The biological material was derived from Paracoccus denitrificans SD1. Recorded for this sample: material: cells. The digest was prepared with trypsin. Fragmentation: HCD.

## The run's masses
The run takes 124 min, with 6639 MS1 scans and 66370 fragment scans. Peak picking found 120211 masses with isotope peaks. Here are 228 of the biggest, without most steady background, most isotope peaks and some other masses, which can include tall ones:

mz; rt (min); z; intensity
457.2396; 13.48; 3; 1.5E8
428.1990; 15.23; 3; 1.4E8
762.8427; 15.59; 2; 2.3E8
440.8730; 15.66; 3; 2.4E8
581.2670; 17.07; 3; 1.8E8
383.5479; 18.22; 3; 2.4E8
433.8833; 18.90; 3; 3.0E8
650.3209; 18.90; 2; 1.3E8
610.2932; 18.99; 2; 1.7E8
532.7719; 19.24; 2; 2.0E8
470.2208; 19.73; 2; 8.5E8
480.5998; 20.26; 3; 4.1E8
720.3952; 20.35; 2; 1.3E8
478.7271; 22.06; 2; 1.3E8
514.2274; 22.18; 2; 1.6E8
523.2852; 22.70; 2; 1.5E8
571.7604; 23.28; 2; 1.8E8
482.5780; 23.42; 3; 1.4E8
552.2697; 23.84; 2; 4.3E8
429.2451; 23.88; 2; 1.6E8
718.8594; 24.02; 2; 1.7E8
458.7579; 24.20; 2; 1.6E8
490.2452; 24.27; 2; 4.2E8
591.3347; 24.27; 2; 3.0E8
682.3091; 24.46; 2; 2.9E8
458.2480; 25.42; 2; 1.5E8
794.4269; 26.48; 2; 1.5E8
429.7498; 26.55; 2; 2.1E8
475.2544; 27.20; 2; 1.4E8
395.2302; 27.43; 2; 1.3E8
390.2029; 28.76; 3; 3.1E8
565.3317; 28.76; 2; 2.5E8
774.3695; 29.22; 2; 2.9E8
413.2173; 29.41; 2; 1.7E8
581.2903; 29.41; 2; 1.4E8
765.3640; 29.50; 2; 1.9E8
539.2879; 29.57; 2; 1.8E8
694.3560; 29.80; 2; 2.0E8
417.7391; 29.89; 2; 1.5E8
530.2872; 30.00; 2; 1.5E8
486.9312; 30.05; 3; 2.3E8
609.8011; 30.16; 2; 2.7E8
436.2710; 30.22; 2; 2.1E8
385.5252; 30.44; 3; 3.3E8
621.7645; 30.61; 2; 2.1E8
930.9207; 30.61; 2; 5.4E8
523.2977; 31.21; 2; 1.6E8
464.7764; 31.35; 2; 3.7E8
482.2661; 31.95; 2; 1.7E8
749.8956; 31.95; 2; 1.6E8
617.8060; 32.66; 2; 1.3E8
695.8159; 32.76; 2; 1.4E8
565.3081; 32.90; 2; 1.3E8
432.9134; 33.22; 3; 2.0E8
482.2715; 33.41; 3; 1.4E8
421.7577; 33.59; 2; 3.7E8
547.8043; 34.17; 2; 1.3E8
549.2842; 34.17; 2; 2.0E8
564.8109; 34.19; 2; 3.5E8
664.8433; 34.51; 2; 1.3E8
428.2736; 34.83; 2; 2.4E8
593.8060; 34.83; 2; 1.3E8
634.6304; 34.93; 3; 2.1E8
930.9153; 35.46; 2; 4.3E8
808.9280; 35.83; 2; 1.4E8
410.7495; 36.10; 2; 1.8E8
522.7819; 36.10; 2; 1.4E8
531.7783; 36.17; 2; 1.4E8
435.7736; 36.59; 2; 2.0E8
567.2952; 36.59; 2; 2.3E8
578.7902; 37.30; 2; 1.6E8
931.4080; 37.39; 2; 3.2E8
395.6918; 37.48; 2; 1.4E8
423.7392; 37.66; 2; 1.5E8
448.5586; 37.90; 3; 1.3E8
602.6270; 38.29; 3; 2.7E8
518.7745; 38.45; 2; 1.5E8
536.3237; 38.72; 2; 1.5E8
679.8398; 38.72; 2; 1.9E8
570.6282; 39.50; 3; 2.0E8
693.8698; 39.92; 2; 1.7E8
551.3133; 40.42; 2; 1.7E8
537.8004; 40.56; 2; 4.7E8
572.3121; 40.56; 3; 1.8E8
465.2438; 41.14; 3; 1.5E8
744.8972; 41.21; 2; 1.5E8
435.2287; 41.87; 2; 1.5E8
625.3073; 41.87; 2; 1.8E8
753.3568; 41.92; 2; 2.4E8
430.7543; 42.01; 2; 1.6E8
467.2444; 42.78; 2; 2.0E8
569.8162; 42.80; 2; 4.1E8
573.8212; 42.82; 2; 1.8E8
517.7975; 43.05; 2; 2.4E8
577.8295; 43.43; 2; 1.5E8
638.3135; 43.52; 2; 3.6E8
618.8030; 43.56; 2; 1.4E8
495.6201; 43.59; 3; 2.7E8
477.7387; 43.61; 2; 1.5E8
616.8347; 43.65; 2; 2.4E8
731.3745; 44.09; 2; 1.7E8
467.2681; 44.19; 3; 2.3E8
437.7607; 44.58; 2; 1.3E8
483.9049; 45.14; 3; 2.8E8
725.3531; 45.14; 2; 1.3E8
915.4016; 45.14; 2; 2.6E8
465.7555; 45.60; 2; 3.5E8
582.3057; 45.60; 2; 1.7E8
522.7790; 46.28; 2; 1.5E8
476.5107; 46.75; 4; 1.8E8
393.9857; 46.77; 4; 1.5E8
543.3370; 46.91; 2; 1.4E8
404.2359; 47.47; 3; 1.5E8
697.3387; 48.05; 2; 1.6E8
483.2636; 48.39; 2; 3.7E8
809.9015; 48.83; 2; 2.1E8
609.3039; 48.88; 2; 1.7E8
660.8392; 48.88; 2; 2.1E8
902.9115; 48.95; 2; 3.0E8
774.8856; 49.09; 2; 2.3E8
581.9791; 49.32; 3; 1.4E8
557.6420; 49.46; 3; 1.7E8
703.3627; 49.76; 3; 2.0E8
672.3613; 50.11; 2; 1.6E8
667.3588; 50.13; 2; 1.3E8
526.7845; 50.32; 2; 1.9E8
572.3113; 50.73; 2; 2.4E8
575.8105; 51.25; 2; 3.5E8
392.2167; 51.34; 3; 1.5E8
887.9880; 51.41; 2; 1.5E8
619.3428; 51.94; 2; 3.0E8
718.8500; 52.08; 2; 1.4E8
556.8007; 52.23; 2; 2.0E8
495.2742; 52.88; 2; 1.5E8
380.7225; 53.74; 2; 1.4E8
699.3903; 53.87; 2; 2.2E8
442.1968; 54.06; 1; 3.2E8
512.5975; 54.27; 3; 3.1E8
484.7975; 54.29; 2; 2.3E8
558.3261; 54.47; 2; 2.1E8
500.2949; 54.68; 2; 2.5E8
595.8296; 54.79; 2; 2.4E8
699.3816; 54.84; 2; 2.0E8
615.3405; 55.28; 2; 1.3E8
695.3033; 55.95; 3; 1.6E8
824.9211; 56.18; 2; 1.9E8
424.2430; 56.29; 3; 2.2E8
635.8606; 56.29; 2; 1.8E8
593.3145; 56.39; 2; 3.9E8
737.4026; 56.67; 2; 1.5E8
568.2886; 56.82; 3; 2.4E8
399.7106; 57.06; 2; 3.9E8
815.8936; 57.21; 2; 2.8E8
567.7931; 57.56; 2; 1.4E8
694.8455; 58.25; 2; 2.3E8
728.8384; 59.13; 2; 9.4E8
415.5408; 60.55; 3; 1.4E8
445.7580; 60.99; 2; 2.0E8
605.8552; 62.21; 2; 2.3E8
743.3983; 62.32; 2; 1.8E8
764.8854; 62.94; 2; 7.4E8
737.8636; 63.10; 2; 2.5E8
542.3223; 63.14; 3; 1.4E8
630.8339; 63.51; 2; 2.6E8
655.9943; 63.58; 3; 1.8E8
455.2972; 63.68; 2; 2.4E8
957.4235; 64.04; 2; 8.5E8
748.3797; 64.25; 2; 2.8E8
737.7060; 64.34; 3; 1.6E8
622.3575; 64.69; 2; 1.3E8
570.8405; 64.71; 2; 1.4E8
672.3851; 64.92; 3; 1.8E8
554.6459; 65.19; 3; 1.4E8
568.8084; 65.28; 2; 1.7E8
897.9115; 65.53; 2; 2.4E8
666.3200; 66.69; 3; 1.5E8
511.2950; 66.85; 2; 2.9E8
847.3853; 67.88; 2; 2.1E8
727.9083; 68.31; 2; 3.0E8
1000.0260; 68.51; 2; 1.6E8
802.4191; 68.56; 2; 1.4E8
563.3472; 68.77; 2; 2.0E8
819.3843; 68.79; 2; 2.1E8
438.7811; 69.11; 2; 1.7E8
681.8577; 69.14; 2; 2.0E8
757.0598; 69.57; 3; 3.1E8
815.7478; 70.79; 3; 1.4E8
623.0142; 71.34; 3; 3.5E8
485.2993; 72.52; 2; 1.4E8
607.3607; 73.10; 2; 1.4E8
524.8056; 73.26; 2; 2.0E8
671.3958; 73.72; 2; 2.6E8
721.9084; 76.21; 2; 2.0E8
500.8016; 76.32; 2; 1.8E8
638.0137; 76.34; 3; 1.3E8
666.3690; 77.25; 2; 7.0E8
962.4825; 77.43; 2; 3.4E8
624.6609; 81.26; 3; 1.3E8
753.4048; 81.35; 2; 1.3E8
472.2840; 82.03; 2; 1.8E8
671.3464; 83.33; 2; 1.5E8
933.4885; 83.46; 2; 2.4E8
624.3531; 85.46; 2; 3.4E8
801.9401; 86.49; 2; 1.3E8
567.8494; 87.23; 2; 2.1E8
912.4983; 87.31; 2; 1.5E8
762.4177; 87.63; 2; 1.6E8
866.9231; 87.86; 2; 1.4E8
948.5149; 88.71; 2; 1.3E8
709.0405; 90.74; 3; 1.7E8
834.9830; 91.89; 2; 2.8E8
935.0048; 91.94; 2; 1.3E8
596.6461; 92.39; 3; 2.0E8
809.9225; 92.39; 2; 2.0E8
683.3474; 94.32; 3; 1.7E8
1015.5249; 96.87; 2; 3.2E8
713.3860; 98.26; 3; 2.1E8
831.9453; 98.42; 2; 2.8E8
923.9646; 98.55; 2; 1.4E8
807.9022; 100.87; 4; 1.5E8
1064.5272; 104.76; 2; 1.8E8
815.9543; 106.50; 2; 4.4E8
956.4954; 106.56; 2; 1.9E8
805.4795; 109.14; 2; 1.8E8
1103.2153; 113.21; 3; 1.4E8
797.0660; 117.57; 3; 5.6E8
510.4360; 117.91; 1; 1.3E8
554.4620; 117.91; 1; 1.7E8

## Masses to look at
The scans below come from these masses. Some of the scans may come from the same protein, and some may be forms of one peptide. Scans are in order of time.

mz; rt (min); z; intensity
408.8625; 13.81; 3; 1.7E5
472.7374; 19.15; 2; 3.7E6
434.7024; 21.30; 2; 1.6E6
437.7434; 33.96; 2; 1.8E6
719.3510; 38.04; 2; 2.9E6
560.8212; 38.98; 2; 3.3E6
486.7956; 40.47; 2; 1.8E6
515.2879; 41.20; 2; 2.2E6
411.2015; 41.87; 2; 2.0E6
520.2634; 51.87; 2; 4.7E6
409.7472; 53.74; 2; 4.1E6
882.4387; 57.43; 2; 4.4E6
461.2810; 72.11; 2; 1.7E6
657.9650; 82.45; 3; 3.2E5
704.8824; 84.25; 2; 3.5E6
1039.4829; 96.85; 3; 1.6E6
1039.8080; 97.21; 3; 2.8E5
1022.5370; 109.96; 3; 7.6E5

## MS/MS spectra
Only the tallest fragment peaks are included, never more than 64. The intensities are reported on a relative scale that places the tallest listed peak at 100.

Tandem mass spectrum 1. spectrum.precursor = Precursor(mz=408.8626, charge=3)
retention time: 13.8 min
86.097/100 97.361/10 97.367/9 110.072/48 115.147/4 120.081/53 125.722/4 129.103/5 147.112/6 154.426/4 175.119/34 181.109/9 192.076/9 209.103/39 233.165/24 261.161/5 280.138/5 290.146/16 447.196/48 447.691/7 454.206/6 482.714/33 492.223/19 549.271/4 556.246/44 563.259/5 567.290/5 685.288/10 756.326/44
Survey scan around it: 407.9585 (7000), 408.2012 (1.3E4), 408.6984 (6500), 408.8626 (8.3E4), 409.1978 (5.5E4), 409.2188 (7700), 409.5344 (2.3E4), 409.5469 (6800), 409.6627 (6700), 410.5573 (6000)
Interpretation: LFAHAEHEDR [secure, 99%]
From: ABC transporter related protein (Pden_2576, A1B569)
Assignments: y1 175.119, y2 290.146, y4 556.246, y5 685.288, y6 756.326, y7^2 447.196, y8^2 482.714, b2 261.161, a2 233.165, internal AH-CO 181.109, internal AH 209.103, internal AHA 280.138, immonium L/I 86.097, immonium H 110.072, immonium F 120.081

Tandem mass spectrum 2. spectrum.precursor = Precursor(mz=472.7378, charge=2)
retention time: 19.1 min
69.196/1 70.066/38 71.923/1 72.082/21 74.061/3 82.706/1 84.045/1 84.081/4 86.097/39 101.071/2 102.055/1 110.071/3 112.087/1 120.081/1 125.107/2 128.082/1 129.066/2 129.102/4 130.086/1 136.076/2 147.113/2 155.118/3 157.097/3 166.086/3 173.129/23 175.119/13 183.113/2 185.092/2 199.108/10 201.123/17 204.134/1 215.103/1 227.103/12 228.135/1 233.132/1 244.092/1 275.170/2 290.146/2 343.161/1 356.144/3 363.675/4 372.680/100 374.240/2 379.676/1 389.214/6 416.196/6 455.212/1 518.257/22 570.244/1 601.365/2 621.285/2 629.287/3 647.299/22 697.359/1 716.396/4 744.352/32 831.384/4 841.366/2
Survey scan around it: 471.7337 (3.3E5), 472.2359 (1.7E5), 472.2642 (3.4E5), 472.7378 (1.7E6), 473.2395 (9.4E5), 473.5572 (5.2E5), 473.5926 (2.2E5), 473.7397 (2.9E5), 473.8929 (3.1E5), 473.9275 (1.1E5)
Interpretation: LSPEEVDR [secure, 99%]
From: Tartronate semialdehyde reductase (Pden_3216, A1B703)
Assignments: y1 175.119, y2 290.146, y3 389.214, y4 518.257, y5 647.299, y6 744.352, y6^2 372.680, y7 831.384, y7^2 416.196, b2 201.123, y5-H2O 629.287, y6-H2O^2 363.675, b2-H2O 183.113, a2 173.129, internal SP-CO 157.097, internal SP 185.092, internal PE-CO 199.108, internal VD 215.103, internal PE 227.103, internal PEE 356.144, internal PEEV 455.212, internal PEEVD 570.244, immonium P 70.066, immonium V 72.082, immonium E-H2O 84.045, immonium L/I 86.097, immonium E 102.055, immonium R-NH3 112.087

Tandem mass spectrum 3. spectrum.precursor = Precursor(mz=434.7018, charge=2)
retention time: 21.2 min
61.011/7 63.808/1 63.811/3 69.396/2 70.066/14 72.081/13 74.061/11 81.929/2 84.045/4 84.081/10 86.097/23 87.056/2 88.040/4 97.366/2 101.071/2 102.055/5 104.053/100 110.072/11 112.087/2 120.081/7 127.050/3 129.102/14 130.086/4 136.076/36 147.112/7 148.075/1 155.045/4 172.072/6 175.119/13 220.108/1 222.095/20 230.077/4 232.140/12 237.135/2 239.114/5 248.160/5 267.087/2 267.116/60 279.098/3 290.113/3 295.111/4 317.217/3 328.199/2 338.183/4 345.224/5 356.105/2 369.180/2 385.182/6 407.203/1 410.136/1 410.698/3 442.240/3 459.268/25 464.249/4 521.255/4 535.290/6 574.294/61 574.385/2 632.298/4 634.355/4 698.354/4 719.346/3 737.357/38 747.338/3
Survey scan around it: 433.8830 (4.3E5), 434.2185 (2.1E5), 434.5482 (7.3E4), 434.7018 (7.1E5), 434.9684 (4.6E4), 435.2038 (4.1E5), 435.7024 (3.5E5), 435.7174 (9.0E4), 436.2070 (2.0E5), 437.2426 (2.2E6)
Interpretation: MYDNIGR [secure, 99%]
From: Tartronate semialdehyde reductase (Pden_3216, A1B703)
Assignments: y1 175.119, y2 232.140, y3 345.224, y4 459.268, y5 574.294, y6 737.357, y6^2 369.180, b2 295.111, b3 410.136, y3-NH3 328.199, y4-NH3 442.240, y6-H2O 719.346, a2 267.116, internal DN 230.077, internal YD 279.098, immonium L/I 86.097, immonium N 87.056, immonium D 88.040, immonium M 104.053, immonium R-NH3 112.087, immonium Y 136.076

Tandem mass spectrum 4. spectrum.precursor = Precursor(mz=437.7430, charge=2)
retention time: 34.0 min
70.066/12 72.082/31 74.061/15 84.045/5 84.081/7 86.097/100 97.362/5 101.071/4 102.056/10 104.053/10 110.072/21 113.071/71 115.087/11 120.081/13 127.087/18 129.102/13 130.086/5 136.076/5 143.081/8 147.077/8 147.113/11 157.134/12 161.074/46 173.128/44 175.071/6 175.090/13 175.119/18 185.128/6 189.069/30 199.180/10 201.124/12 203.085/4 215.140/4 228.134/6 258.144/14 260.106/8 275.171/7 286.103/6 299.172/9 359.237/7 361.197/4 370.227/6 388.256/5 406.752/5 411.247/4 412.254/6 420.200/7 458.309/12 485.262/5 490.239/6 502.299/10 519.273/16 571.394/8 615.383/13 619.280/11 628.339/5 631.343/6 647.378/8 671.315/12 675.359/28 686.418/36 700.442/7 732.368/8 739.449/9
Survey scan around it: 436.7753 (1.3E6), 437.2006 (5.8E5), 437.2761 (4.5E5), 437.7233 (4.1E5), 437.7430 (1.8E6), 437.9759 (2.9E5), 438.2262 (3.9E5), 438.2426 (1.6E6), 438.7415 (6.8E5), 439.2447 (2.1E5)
Interpretation: GMALNLQK [secure, 99%]
From: Tartronate semialdehyde reductase (Pden_3216, A1B703)
Assignments: y1 147.113, y2 275.171, y3 388.256, y4 502.299, y5 615.383, y6 686.418, b2 189.069, b3 260.106, y1-H2O 129.102, y1-NH3 130.086, y2-NH3 258.144, a2 161.074, internal ALN 299.172, internal ALNL 412.254, immonium Q-NH3 84.045, immonium K-NH3 84.081, immonium L/I 86.097, immonium Q 101.071, immonium M 104.053

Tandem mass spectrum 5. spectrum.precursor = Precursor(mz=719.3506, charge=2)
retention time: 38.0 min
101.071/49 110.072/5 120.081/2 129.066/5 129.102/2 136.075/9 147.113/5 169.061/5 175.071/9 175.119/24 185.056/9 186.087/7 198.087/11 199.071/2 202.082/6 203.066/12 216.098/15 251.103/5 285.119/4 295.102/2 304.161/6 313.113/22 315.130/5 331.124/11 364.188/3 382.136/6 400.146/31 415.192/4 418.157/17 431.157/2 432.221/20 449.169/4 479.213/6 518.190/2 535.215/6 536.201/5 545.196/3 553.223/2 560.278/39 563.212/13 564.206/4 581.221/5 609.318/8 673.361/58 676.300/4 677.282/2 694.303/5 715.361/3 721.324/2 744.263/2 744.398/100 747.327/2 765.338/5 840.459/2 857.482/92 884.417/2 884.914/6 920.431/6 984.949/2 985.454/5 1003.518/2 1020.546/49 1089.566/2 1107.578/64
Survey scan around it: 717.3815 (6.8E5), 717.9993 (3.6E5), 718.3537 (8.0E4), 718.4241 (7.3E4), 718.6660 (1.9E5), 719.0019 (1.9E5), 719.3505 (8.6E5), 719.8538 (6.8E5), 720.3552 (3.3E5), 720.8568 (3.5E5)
Interpretation: DSQSYLALQQER [secure, 99%]
From: Tartronate semialdehyde reductase (Pden_3216, A1B703)
Assignments: y1 175.119, y2 304.161, y3 432.221, y4 560.278, y5 673.361, y6 744.398, y7 857.482, y8 1020.546, y9 1107.578, b2 203.066, b3 331.124, b4 418.157, b5 581.221, b6 694.303, b7 765.338, y3-NH3 415.192, y6-NH3^2 364.188, y7-NH3 840.459, y8-NH3 1003.518, y9-H2O 1089.566, y10-H2O^2 609.318, b2-H2O 185.056, b3-H2O 313.113, b4-H2O 400.146, b5-H2O 563.212, b6-NH3 677.282, b7-H2O 747.327, a2 175.071, a5 553.223, internal SQ-H2O 198.087, internal SQ 216.098, internal SY 251.103, immonium Q 101.071, immonium Y 136.075

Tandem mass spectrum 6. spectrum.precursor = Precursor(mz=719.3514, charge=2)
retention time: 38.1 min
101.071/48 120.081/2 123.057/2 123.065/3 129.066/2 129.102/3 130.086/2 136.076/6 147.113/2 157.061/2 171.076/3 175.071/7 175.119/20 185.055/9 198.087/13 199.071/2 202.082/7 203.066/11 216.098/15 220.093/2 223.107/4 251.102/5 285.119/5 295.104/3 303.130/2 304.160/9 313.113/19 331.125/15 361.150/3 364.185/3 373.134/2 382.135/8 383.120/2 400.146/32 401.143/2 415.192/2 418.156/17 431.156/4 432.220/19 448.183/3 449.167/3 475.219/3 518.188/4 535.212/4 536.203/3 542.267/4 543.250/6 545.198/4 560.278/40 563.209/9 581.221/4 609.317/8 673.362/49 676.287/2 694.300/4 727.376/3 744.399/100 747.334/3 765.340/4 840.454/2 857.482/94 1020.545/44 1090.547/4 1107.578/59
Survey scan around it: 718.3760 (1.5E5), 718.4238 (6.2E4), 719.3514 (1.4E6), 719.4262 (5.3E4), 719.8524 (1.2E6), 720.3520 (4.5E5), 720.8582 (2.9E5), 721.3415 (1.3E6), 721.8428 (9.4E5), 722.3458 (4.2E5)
The same precursor as scan 5 and at about the same time. The peaks in common include that scan's y2, y3, y4, y5, y6, y7, y8 and y9.
Interpretation: DSQSYLALQQER [secure, 99%]
From: Tartronate semialdehyde reductase (Pden_3216, A1B703)
Assignments: y1 175.119, y2 304.160, y3 432.220, y4 560.278, y5 673.362, y6 744.399, y7 857.482, y8 1020.545, y9 1107.578, b2 203.066, b3 331.125, b4 418.156, b5 581.221, b6 694.300, b7 765.340, y3-NH3 415.192, y4-H2O 542.267, y4-NH3 543.250, y6-NH3 727.376, y7-NH3 840.454, y9-NH3 1090.547, y10-H2O^2 609.317, b2-H2O 185.055, b3-H2O 313.113, b4-H2O 400.146, b5-H2O 563.209, b6-H2O 676.287, b7-H2O 747.334, a2 175.071, a3 303.130, internal SQ-H2O 198.087, internal SQ 216.098, internal SY-CO 223.107, internal SY 251.102, internal SYL 364.185, immonium Q 101.071, immonium Y 136.076

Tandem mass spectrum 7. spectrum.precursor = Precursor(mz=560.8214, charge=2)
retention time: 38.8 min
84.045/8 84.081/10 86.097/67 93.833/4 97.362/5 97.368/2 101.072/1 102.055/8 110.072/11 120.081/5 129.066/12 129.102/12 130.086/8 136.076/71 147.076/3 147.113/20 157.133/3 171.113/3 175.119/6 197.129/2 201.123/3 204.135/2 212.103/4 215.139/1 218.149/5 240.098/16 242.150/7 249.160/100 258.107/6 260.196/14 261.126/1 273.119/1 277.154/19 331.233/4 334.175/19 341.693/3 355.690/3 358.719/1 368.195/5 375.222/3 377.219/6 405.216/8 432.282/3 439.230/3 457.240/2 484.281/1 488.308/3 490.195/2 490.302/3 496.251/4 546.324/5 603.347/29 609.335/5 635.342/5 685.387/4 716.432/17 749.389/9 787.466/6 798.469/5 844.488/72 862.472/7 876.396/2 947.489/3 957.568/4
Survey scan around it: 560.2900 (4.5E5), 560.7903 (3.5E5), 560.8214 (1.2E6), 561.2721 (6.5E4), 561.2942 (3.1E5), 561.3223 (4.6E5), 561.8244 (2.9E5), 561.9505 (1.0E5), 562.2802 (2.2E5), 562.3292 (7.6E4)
Interpretation: YIGAIGGGTIAK [secure, 99%]
From: Tartronate semialdehyde reductase (Pden_3216, A1B703)
Assignments: y1 147.113, y2 218.149, y3 331.233, y4 432.282, y6 546.324, y7 603.347, y8 716.432, y8^2 358.719, y9 787.466, y10 844.488, y11 957.568, b2 277.154, b3 334.175, b4 405.216, y1-H2O 129.102, y1-NH3 130.086, y2-NH3 201.123, a2 249.160, a4 377.219, internal GA-CO 101.072, internal GA 129.066, internal IG 171.113, internal TI-H2O 197.129, internal TI 215.139, internal IGA 242.150, internal GGGT 273.119, immonium K-NH3 84.081, immonium L/I 86.097, immonium Y 136.076
Probably co-isolated: EQLNM[Oxidation]LDIK, charge 2, m/z 560.29; its peaks: b2 258.107, y2 260.196, y3 375.222, y4 488.308, y5 635.342, y6 749.389, y7 862.472

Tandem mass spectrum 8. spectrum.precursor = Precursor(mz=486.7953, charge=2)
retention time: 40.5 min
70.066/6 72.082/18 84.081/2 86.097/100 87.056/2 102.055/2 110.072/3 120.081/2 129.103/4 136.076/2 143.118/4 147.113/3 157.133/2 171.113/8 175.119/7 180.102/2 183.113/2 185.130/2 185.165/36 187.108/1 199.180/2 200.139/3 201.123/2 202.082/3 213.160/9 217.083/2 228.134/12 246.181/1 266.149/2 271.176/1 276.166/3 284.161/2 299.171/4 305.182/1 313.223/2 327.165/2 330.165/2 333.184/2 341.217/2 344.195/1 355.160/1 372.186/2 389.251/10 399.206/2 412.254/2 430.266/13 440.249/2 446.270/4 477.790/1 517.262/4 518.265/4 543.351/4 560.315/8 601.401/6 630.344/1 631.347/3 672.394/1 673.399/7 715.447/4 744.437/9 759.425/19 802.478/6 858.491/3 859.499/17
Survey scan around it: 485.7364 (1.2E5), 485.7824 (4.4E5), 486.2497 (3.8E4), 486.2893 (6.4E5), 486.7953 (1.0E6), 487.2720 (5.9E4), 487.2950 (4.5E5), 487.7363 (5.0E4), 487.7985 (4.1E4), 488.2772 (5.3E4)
Interpretation: LGSNLVLTR [secure, 99%]
From: Polysaccharide biosynthesis protein (Pden_0847, A1B0B5)
Assignments: y1 175.119, y2 276.166, y3 389.251, y5 601.401, y6 715.447, y7 802.478, y8 859.499, b2 171.113, b4 372.186, b4-NH3 355.160, a2 143.118, a4 344.195, precursor-H2O^2 477.790, internal LV-CO 185.165, internal NL-CO 200.139, internal SN 202.082, internal LV 213.160, internal NL 228.134, immonium V 72.082, immonium L/I 86.097, immonium N 87.056

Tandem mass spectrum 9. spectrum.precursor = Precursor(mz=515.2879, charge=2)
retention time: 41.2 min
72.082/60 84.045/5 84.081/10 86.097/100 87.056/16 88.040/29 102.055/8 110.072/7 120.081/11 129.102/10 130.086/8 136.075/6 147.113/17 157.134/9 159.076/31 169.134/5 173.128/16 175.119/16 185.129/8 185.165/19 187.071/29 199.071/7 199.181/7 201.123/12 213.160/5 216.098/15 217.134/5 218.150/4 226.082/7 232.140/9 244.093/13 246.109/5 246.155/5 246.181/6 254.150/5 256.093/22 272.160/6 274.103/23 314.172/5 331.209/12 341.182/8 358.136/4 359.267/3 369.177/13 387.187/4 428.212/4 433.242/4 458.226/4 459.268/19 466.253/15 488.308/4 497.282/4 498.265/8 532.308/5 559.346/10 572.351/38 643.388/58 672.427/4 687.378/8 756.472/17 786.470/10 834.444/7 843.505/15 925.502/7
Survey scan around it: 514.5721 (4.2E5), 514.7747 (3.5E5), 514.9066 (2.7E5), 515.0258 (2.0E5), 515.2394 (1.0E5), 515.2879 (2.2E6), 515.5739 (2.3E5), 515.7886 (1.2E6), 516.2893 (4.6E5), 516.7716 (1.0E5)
Interpretation: DASLALQVGR [secure, 99%]
From: Tartronate semialdehyde reductase (Pden_3216, A1B703)
Assignments: y1 175.119, y2 232.140, y3 331.209, y4 459.268, y5 572.351, y6 643.388, y7 756.472, y8 843.505, b2 187.071, b3 274.103, b4 387.187, b5 458.226, b3-H2O 256.093, b4-H2O 369.177, a1 88.040, a2 159.076, a3 246.109, internal LA-CO 157.134, internal SL-CO 173.128, internal LA 185.129, internal SL 201.123, internal ASL-H2O 254.150, internal ASL 272.160, immonium V 72.082, immonium Q-NH3 84.045, immonium L/I 86.097
Probably co-isolated: NENLAEIVK, charge 2, m/z 515.28; its peaks: y1 147.113, b2 244.093, y2 246.181, b3 358.136, y3 359.267, y4 488.308, y5 559.346, y6 672.427, y7 786.470

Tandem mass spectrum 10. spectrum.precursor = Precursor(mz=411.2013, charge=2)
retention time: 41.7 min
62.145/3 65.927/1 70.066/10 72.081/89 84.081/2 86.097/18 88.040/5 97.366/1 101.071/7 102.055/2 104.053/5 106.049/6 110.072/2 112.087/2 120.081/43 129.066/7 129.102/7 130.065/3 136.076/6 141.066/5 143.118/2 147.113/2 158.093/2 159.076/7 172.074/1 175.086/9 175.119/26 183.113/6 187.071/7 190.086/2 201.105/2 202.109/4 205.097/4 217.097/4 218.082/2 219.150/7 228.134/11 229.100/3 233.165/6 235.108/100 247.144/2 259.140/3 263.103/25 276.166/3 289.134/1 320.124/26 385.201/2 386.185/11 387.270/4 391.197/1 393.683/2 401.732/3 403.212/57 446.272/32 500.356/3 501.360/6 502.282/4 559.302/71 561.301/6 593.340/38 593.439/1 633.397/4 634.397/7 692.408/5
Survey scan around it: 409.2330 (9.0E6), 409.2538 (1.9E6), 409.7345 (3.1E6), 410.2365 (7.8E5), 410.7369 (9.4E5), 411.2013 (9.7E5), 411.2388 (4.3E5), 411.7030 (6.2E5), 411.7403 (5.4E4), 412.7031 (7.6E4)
Interpretation: DFGVPMR [secure, 99%]
From: Tartronate semialdehyde reductase (Pden_3216, A1B703)
Assignments: y1 175.119, y3 403.212, y4 502.282, y5 559.302, b2 263.103, b3 320.124, y1-NH3 158.093, y2-NH3 289.134, y3-H2O 385.201, y3-NH3 386.185, a1 88.040, a2 235.108, internal PM-CO 201.105, internal FG 205.097, internal PM 229.100, immonium P 70.066, immonium V 72.081, immonium M 104.053, immonium R-NH3 112.087, immonium F 120.081

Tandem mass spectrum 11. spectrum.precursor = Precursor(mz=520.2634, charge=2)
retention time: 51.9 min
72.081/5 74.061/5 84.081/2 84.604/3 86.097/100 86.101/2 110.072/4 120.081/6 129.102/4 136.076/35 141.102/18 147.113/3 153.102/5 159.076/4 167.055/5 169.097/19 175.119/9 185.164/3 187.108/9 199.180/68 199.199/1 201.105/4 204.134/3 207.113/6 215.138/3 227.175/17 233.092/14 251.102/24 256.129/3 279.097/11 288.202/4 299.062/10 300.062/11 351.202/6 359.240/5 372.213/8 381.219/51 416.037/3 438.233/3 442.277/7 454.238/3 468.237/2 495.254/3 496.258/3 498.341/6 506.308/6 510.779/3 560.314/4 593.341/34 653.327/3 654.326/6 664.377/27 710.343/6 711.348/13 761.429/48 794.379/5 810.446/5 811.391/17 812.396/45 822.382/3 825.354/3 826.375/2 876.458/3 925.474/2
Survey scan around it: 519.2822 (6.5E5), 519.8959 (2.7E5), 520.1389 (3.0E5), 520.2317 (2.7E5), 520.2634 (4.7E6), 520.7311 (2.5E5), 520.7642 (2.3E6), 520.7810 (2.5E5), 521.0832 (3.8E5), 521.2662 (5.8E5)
Interpretation: YDPASFALR [secure, 99%]
From: Tartronate semialdehyde reductase (Pden_3216, A1B703)
Assignments: y1 175.119, y2 288.202, y3 359.240, y4 506.308, y5 593.341, y6 664.377, y7 761.429, y7^2 381.219, y8 876.458, b2 279.097, y7-H2O^2 372.213, a2 251.102, internal PA-CO 141.102, internal AS 159.076, internal PA 169.097, internal PAS 256.129, immonium L/I 86.097, immonium F 120.081, immonium Y 136.076

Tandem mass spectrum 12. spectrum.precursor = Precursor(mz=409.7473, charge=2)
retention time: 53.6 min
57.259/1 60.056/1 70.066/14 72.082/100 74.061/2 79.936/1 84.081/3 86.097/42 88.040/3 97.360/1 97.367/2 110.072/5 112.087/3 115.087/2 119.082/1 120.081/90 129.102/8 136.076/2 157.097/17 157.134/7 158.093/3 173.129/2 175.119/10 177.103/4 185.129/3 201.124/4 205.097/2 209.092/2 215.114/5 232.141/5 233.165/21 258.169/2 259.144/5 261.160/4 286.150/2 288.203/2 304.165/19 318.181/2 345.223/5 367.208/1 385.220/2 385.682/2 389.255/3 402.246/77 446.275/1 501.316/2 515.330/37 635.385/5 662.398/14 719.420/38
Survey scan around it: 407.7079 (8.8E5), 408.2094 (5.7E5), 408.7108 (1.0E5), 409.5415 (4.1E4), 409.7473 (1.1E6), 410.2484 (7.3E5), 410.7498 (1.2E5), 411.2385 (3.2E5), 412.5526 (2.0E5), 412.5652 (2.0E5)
Interpretation: VGFIGLGR [secure, 99%]
From: Tartronate semialdehyde reductase (Pden_3216, A1B703)
Assignments: y1 175.119, y2 232.141, y3 345.223, y4 402.246, y5 515.330, y5^2 258.169, y6 662.398, y7 719.420, b2 157.097, b3 304.165, y1-NH3 158.093, y2-NH3 215.114, y4-NH3 385.220, a2 129.102, internal GF-CO 177.103, internal GF 205.097, internal FI-CO 233.165, internal FI 261.160, internal GFI 318.181, immonium V 72.082, immonium L/I 86.097, immonium R-NH3 112.087, immonium F 120.081

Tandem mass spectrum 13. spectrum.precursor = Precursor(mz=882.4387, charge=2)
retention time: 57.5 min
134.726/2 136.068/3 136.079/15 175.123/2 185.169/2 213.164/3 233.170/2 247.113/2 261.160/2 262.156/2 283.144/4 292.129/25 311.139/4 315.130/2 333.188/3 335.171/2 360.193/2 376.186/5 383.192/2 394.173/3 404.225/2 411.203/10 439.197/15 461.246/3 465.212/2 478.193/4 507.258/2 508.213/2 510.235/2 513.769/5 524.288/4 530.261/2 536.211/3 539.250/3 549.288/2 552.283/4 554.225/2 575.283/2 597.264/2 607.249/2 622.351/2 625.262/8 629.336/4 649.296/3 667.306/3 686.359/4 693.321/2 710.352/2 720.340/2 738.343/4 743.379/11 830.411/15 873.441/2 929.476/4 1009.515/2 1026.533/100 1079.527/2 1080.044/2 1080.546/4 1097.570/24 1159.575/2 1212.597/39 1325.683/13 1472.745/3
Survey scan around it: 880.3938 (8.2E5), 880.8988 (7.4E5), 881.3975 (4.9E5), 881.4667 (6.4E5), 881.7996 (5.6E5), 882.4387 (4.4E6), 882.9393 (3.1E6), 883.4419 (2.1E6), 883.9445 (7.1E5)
Interpretation: GAYFIDAPVSGGPAGAASR [secure, 99%]
From: Tartronate semialdehyde reductase (Pden_3216, A1B703)
Assignments: y3 333.188, y4 404.225, y5 461.246, y7 629.336, y8 686.359, y9 743.379, y10 830.411, y11 929.476, y12 1026.533, y12^2 513.769, y13 1097.570, y13^2 549.288, y14 1212.597, y15 1325.683, y16 1472.745, b3 292.129, b4 439.197, b5 552.283, b6 667.306, b7 738.343, y12-NH3 1009.515, y13-NH3 1080.546, b6-H2O 649.296, b7-H2O 720.340, a4 411.203, a5 524.288, a7 710.352, precursor-H2O^2 873.441, internal FI 261.160, internal YF-CO 283.144, internal YF 311.139, internal FID 376.186, internal DAPV 383.192, internal YFID 539.250

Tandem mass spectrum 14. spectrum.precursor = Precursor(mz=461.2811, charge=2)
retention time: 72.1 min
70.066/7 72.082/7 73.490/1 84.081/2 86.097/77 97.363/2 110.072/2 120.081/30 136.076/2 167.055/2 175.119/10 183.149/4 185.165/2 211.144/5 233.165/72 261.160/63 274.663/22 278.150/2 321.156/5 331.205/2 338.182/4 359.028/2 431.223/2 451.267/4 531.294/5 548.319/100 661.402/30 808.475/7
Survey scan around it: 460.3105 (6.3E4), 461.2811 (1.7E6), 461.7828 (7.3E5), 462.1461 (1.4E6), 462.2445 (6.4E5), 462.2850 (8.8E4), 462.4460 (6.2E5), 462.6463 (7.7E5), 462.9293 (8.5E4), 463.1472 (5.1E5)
Interpretation: LFIPIYR [secure, 99%]
From: Polysaccharide biosynthesis protein (Pden_0847, A1B0B5)
Assignments: y1 175.119, y2 338.182, y3 451.267, y4 548.319, y4^2 274.663, y5 661.402, y5^2 331.205, y6 808.475, b2 261.160, y2-NH3 321.156, y4-NH3 531.294, a2 233.165, internal IP-CO 183.149, internal IP 211.144, immonium P 70.066, immonium L/I 86.097, immonium F 120.081, immonium Y 136.076

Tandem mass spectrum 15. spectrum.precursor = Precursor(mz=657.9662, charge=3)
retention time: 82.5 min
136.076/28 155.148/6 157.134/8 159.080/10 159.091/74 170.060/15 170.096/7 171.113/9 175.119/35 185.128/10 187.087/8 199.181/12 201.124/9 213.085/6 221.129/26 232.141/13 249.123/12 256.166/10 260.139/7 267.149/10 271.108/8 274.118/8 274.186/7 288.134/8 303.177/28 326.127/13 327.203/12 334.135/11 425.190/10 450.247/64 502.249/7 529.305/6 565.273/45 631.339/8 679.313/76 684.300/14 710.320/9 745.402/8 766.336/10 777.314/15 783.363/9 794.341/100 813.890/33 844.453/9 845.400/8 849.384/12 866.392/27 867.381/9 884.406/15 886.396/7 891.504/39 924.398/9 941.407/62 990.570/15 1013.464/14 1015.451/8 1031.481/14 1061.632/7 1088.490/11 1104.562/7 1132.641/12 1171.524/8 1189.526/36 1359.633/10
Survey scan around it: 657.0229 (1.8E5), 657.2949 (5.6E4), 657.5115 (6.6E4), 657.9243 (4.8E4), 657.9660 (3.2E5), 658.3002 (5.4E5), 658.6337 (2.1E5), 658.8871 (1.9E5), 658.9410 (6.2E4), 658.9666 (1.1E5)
Interpretation: WTMGHAVTFFDNDFAGR [secure, 99%]
From: ABC transporter related protein (Pden_2576, A1B569)
Assignments: y1 175.119, y2 232.141, y3 303.177, y4 450.247, y5 565.273, y6 679.313, y7 794.341, y8 941.407, y9 1088.490, y10 1189.526, y12 1359.633, b2 288.134, b6 684.300, b7 783.363, b8 884.406, b9 1031.481, y7-NH3 777.314, y8-NH3 924.398, y10-H2O 1171.524, b8-H2O 866.392, b9-H2O 1013.464, a2 260.139, internal AV 171.113, internal VT 201.124, internal TF-CO 221.129, internal TF 249.123, internal MGH 326.127, immonium W 159.091

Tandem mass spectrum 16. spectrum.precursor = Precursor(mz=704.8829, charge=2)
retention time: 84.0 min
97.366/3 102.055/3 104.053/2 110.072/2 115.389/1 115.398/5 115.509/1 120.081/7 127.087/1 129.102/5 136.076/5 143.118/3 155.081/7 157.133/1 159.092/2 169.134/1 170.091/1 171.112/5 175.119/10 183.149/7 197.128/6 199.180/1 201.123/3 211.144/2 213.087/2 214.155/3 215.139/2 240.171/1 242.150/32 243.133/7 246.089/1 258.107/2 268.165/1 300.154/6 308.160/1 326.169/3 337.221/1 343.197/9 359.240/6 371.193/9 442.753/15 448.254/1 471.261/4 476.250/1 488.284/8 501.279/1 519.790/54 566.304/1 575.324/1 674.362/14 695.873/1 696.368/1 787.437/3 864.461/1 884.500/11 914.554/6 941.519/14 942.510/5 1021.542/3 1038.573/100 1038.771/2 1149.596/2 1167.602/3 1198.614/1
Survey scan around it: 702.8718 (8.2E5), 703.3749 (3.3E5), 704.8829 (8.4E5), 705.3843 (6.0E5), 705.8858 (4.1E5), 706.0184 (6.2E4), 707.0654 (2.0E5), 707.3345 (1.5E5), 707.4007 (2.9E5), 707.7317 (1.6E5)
Interpretation: AGLEPGPLWEAIR [secure, 99%]
From: Tartronate semialdehyde reductase (Pden_3216, A1B703)
Assignments: y1 175.119, y3 359.240, y4 488.284, y5 674.362, y7 884.500, y7^2 442.753, y8 941.519, y8^2 471.261, y9 1038.573, y9^2 519.790, b3 242.150, b4 371.193, y9-NH3 1021.542, y10-H2O 1149.596, a3 214.155, a4 343.197, precursor-H2O^2 695.873, precursor-NH3^2 696.368, internal PG-CO 127.087, internal GL-CO 143.118, internal PG 155.081, internal GL 171.112, internal PL-CO 183.149, internal PL 211.144, internal LE-CO 215.139, internal LE 243.133, internal GPL 268.165, internal GLE 300.154, immonium E 102.055, immonium W 159.092

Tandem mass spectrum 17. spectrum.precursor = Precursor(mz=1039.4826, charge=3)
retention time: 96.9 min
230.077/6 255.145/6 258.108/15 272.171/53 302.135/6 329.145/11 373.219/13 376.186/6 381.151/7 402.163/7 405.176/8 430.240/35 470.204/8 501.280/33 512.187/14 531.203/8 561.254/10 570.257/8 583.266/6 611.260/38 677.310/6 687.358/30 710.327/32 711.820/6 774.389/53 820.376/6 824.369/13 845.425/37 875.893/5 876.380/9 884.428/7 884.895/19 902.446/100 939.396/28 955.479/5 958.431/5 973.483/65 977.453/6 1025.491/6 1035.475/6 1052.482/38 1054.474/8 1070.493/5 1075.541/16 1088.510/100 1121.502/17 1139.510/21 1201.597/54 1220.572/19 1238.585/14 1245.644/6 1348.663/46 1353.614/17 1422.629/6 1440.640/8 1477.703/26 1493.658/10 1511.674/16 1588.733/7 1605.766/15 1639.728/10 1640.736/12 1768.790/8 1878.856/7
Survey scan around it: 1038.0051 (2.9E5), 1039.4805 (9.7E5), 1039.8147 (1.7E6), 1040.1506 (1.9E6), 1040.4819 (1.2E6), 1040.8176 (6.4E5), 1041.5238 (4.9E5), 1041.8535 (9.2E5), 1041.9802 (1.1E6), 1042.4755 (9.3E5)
Interpretation: AGHDMVVNDLSVDSAQEFLDAGASWAGTPR [secure, 99%]
From: Tartronate semialdehyde reductase (Pden_3216, A1B703)
Assignments: y2 272.171, y3 373.219, y4 430.240, y5 501.280, y6 687.358, y7 774.389, y8 845.425, y9 902.446, y10 973.483, y11 1088.510, y12 1201.597, y13 1348.663, y14 1477.703, y15 1605.766, y18 1878.856, b4 381.151, b5 512.187, b6 611.260, b7 710.327, b8 824.369, b9 939.396, b9^2 470.204, b10 1052.482, b11 1139.510, b11^2 570.257, b12 1238.585, b13 1353.614, b13^2 677.310, b14 1440.640, b15 1511.674, b16 1639.728, b16^2 820.376, b17 1768.790, b17^2 884.895, b18^2 958.431, y2-NH3 255.145, y9-H2O 884.428, y10-H2O 955.479, y11-H2O 1070.493, y15-NH3 1588.733, b11-H2O 1121.502, b11-H2O^2 561.254, b12-H2O 1220.572, b14-H2O 1422.629, b14-H2O^2 711.820, b15-H2O 1493.658, b17-H2O^2 875.893, b17-NH3^2 876.380, a6 583.266, internal ND 230.077, internal QE 258.108, internal SVD 302.135, internal VND 329.145, internal FLD 376.186, internal DSAQ 402.163, internal QEF 405.176, b16 M+1 1640.736

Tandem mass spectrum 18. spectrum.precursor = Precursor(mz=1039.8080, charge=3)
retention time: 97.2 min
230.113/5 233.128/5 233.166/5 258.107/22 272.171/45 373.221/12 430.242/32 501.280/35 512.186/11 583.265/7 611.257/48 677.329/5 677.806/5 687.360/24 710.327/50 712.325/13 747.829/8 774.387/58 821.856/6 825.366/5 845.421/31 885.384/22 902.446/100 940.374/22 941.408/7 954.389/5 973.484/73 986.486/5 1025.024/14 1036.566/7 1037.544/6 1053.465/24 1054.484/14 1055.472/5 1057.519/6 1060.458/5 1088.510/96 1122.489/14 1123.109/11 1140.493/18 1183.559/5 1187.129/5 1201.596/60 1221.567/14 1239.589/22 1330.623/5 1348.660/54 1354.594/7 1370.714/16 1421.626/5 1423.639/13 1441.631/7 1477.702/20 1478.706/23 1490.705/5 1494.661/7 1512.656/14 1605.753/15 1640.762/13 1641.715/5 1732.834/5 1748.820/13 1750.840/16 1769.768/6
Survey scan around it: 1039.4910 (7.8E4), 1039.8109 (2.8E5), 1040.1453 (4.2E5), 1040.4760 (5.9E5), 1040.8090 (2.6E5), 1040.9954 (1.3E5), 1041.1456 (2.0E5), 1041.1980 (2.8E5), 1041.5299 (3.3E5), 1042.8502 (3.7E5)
Against scan 17, the neutral mass is about 0.98 Da heavier. The peaks in common include that scan's y8, y9, y10, y11, y12, y13, y14 and y15. Moved by the same mass: that scan's b9 to 940.374, b10 to 1053.465, b11 to 1140.493, b12 to 1239.589, b13 to 1354.594.
Interpretation: AGHDMVVN[Deamidated]DLSVDSAQEFLDAGASWAGTPR [secure, 98%]
From: Tartronate semialdehyde reductase (Pden_3216, A1B703)
Assignments: y2 272.171, y3 373.221, y4 430.242, y5 501.280, y6 687.360, y7 774.387, y8 845.421, y9 902.446, y10 973.484, y11 1088.510, y12 1201.596, y13 1348.660, y14 1477.702, y15 1605.753, b5 512.186, b6 611.257, b7 710.327, b8 825.366, b9 940.374, b10 1053.465, b11 1140.493, b12 1239.589, b13 1354.594, b13^2 677.806, b14 1441.631, b15 1512.656, b17 1769.768, b17^2 885.384, b28^2 1423.639, b11-H2O 1122.489, b12-H2O 1221.567, b14-H2O^2 712.325, b15-H2O 1494.661, b15-H2O^2 747.829, a6 583.265, internal AGT 230.113, internal QE 258.107, y14 M+1 1478.706

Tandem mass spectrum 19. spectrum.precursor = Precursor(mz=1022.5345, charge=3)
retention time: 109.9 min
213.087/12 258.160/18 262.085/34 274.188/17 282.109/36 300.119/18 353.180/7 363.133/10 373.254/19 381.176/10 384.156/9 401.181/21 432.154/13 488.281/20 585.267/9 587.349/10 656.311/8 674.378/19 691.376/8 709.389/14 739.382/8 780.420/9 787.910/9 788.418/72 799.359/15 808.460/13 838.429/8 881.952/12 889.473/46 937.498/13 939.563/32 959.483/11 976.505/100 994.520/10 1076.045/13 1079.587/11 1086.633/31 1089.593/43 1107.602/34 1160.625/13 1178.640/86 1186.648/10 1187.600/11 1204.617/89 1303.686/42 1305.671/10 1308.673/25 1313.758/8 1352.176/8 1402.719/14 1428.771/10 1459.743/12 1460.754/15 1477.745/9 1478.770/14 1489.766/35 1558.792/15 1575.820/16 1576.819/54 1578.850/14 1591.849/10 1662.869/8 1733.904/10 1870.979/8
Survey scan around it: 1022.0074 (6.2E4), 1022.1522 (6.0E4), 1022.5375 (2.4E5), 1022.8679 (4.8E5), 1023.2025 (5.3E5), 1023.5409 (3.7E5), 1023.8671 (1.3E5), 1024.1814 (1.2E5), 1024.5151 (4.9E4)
Interpretation: VGLGPDGLVEGLAPDSVWVDLSTNSVDVVR [secure, 99%]
From: Tartronate semialdehyde reductase (Pden_3216, A1B703)
Assignments: y2 274.188, y3 373.254, y4 488.281, y5 587.349, y6 674.378, y7 788.418, y8 889.473, y9 976.505, y10 1089.593, y11 1204.617, y12 1303.686, y13 1489.766, y15^2 838.429, b8 709.389, b9 808.460, b10 937.498, b11 994.520, b12 1107.602, b13 1178.640, b16 1477.745, b17 1576.819, y9-NH3 959.483, y11-NH3 1187.600, b8-H2O 691.376, b13-H2O 1160.625, b16-H2O 1459.743, b17-H2O 1558.792, internal PD 213.087, internal PDS-H2O 282.109, internal PDS 300.119, internal WVD 401.181, internal PDSVW 585.267, b16-H2O M+1 1460.754

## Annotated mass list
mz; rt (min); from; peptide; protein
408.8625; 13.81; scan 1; LFAHAEHEDR; ABC transporter related protein (A1B569)
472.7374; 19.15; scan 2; LSPEEVDR; Tartronate semialdehyde reductase (A1B703)
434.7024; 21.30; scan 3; MYDNIGR; Tartronate semialdehyde reductase (A1B703)
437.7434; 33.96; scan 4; GMALNLQK; Tartronate semialdehyde reductase (A1B703)
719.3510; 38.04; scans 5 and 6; DSQSYLALQQER; Tartronate semialdehyde reductase (A1B703)
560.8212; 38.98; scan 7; YIGAIGGGTIAK; Tartronate semialdehyde reductase (A1B703)
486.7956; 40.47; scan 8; LGSNLVLTR; Polysaccharide biosynthesis protein (A1B0B5)
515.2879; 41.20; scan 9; DASLALQVGR; Tartronate semialdehyde reductase (A1B703)
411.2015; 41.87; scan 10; DFGVPMR; Tartronate semialdehyde reductase (A1B703)
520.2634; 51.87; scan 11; YDPASFALR; Tartronate semialdehyde reductase (A1B703)
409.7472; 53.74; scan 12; VGFIGLGR; Tartronate semialdehyde reductase (A1B703)
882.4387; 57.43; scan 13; GAYFIDAPVSGGPAGAASR; Tartronate semialdehyde reductase (A1B703)
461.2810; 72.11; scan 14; LFIPIYR; Polysaccharide biosynthesis protein (A1B0B5)
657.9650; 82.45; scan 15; WTMGHAVTFFDNDFAGR; ABC transporter related protein (A1B569)
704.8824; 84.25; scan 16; AGLEPGPLWEAIR; Tartronate semialdehyde reductase (A1B703)
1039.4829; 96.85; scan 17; AGHDMVVNDLSVDSAQEFLDAGASWAGTPR; Tartronate semialdehyde reductase (A1B703)
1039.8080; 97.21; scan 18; AGHDMVVN[Deamidated]DLSVDSAQEFLDAGASWAGTPR; Tartronate semialdehyde reductase (A1B703)
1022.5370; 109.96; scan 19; VGLGPDGLVEGLAPDSVWVDLSTNSVDVVR; Tartronate semialdehyde reductase (A1B703)

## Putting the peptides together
- Scans 1 and 15: 2 peptides of ABC transporter related protein (Pden_2576, A1B569). These scans cover residues 123-139 and 235-244 of its 620 residues.
- Scans 2, 3, 4, 5, 6, 7, 9, 10, 11, 12, 13, 16, 17, 18 and 19: 13 peptides of Tartronate semialdehyde reductase (Pden_3216, A1B703). These scans cover residues 3-10, 14-51, 73-102, 112-130, 159-170, 194-206, 215-221, 228-236, 241-257, 278-289 and 297-304 of its 309 residues.
- Scans 8 and 14: 2 peptides of Polysaccharide biosynthesis protein (Pden_0847, A1B0B5). These scans cover residues 41-49 and 282-288 of its 457 residues.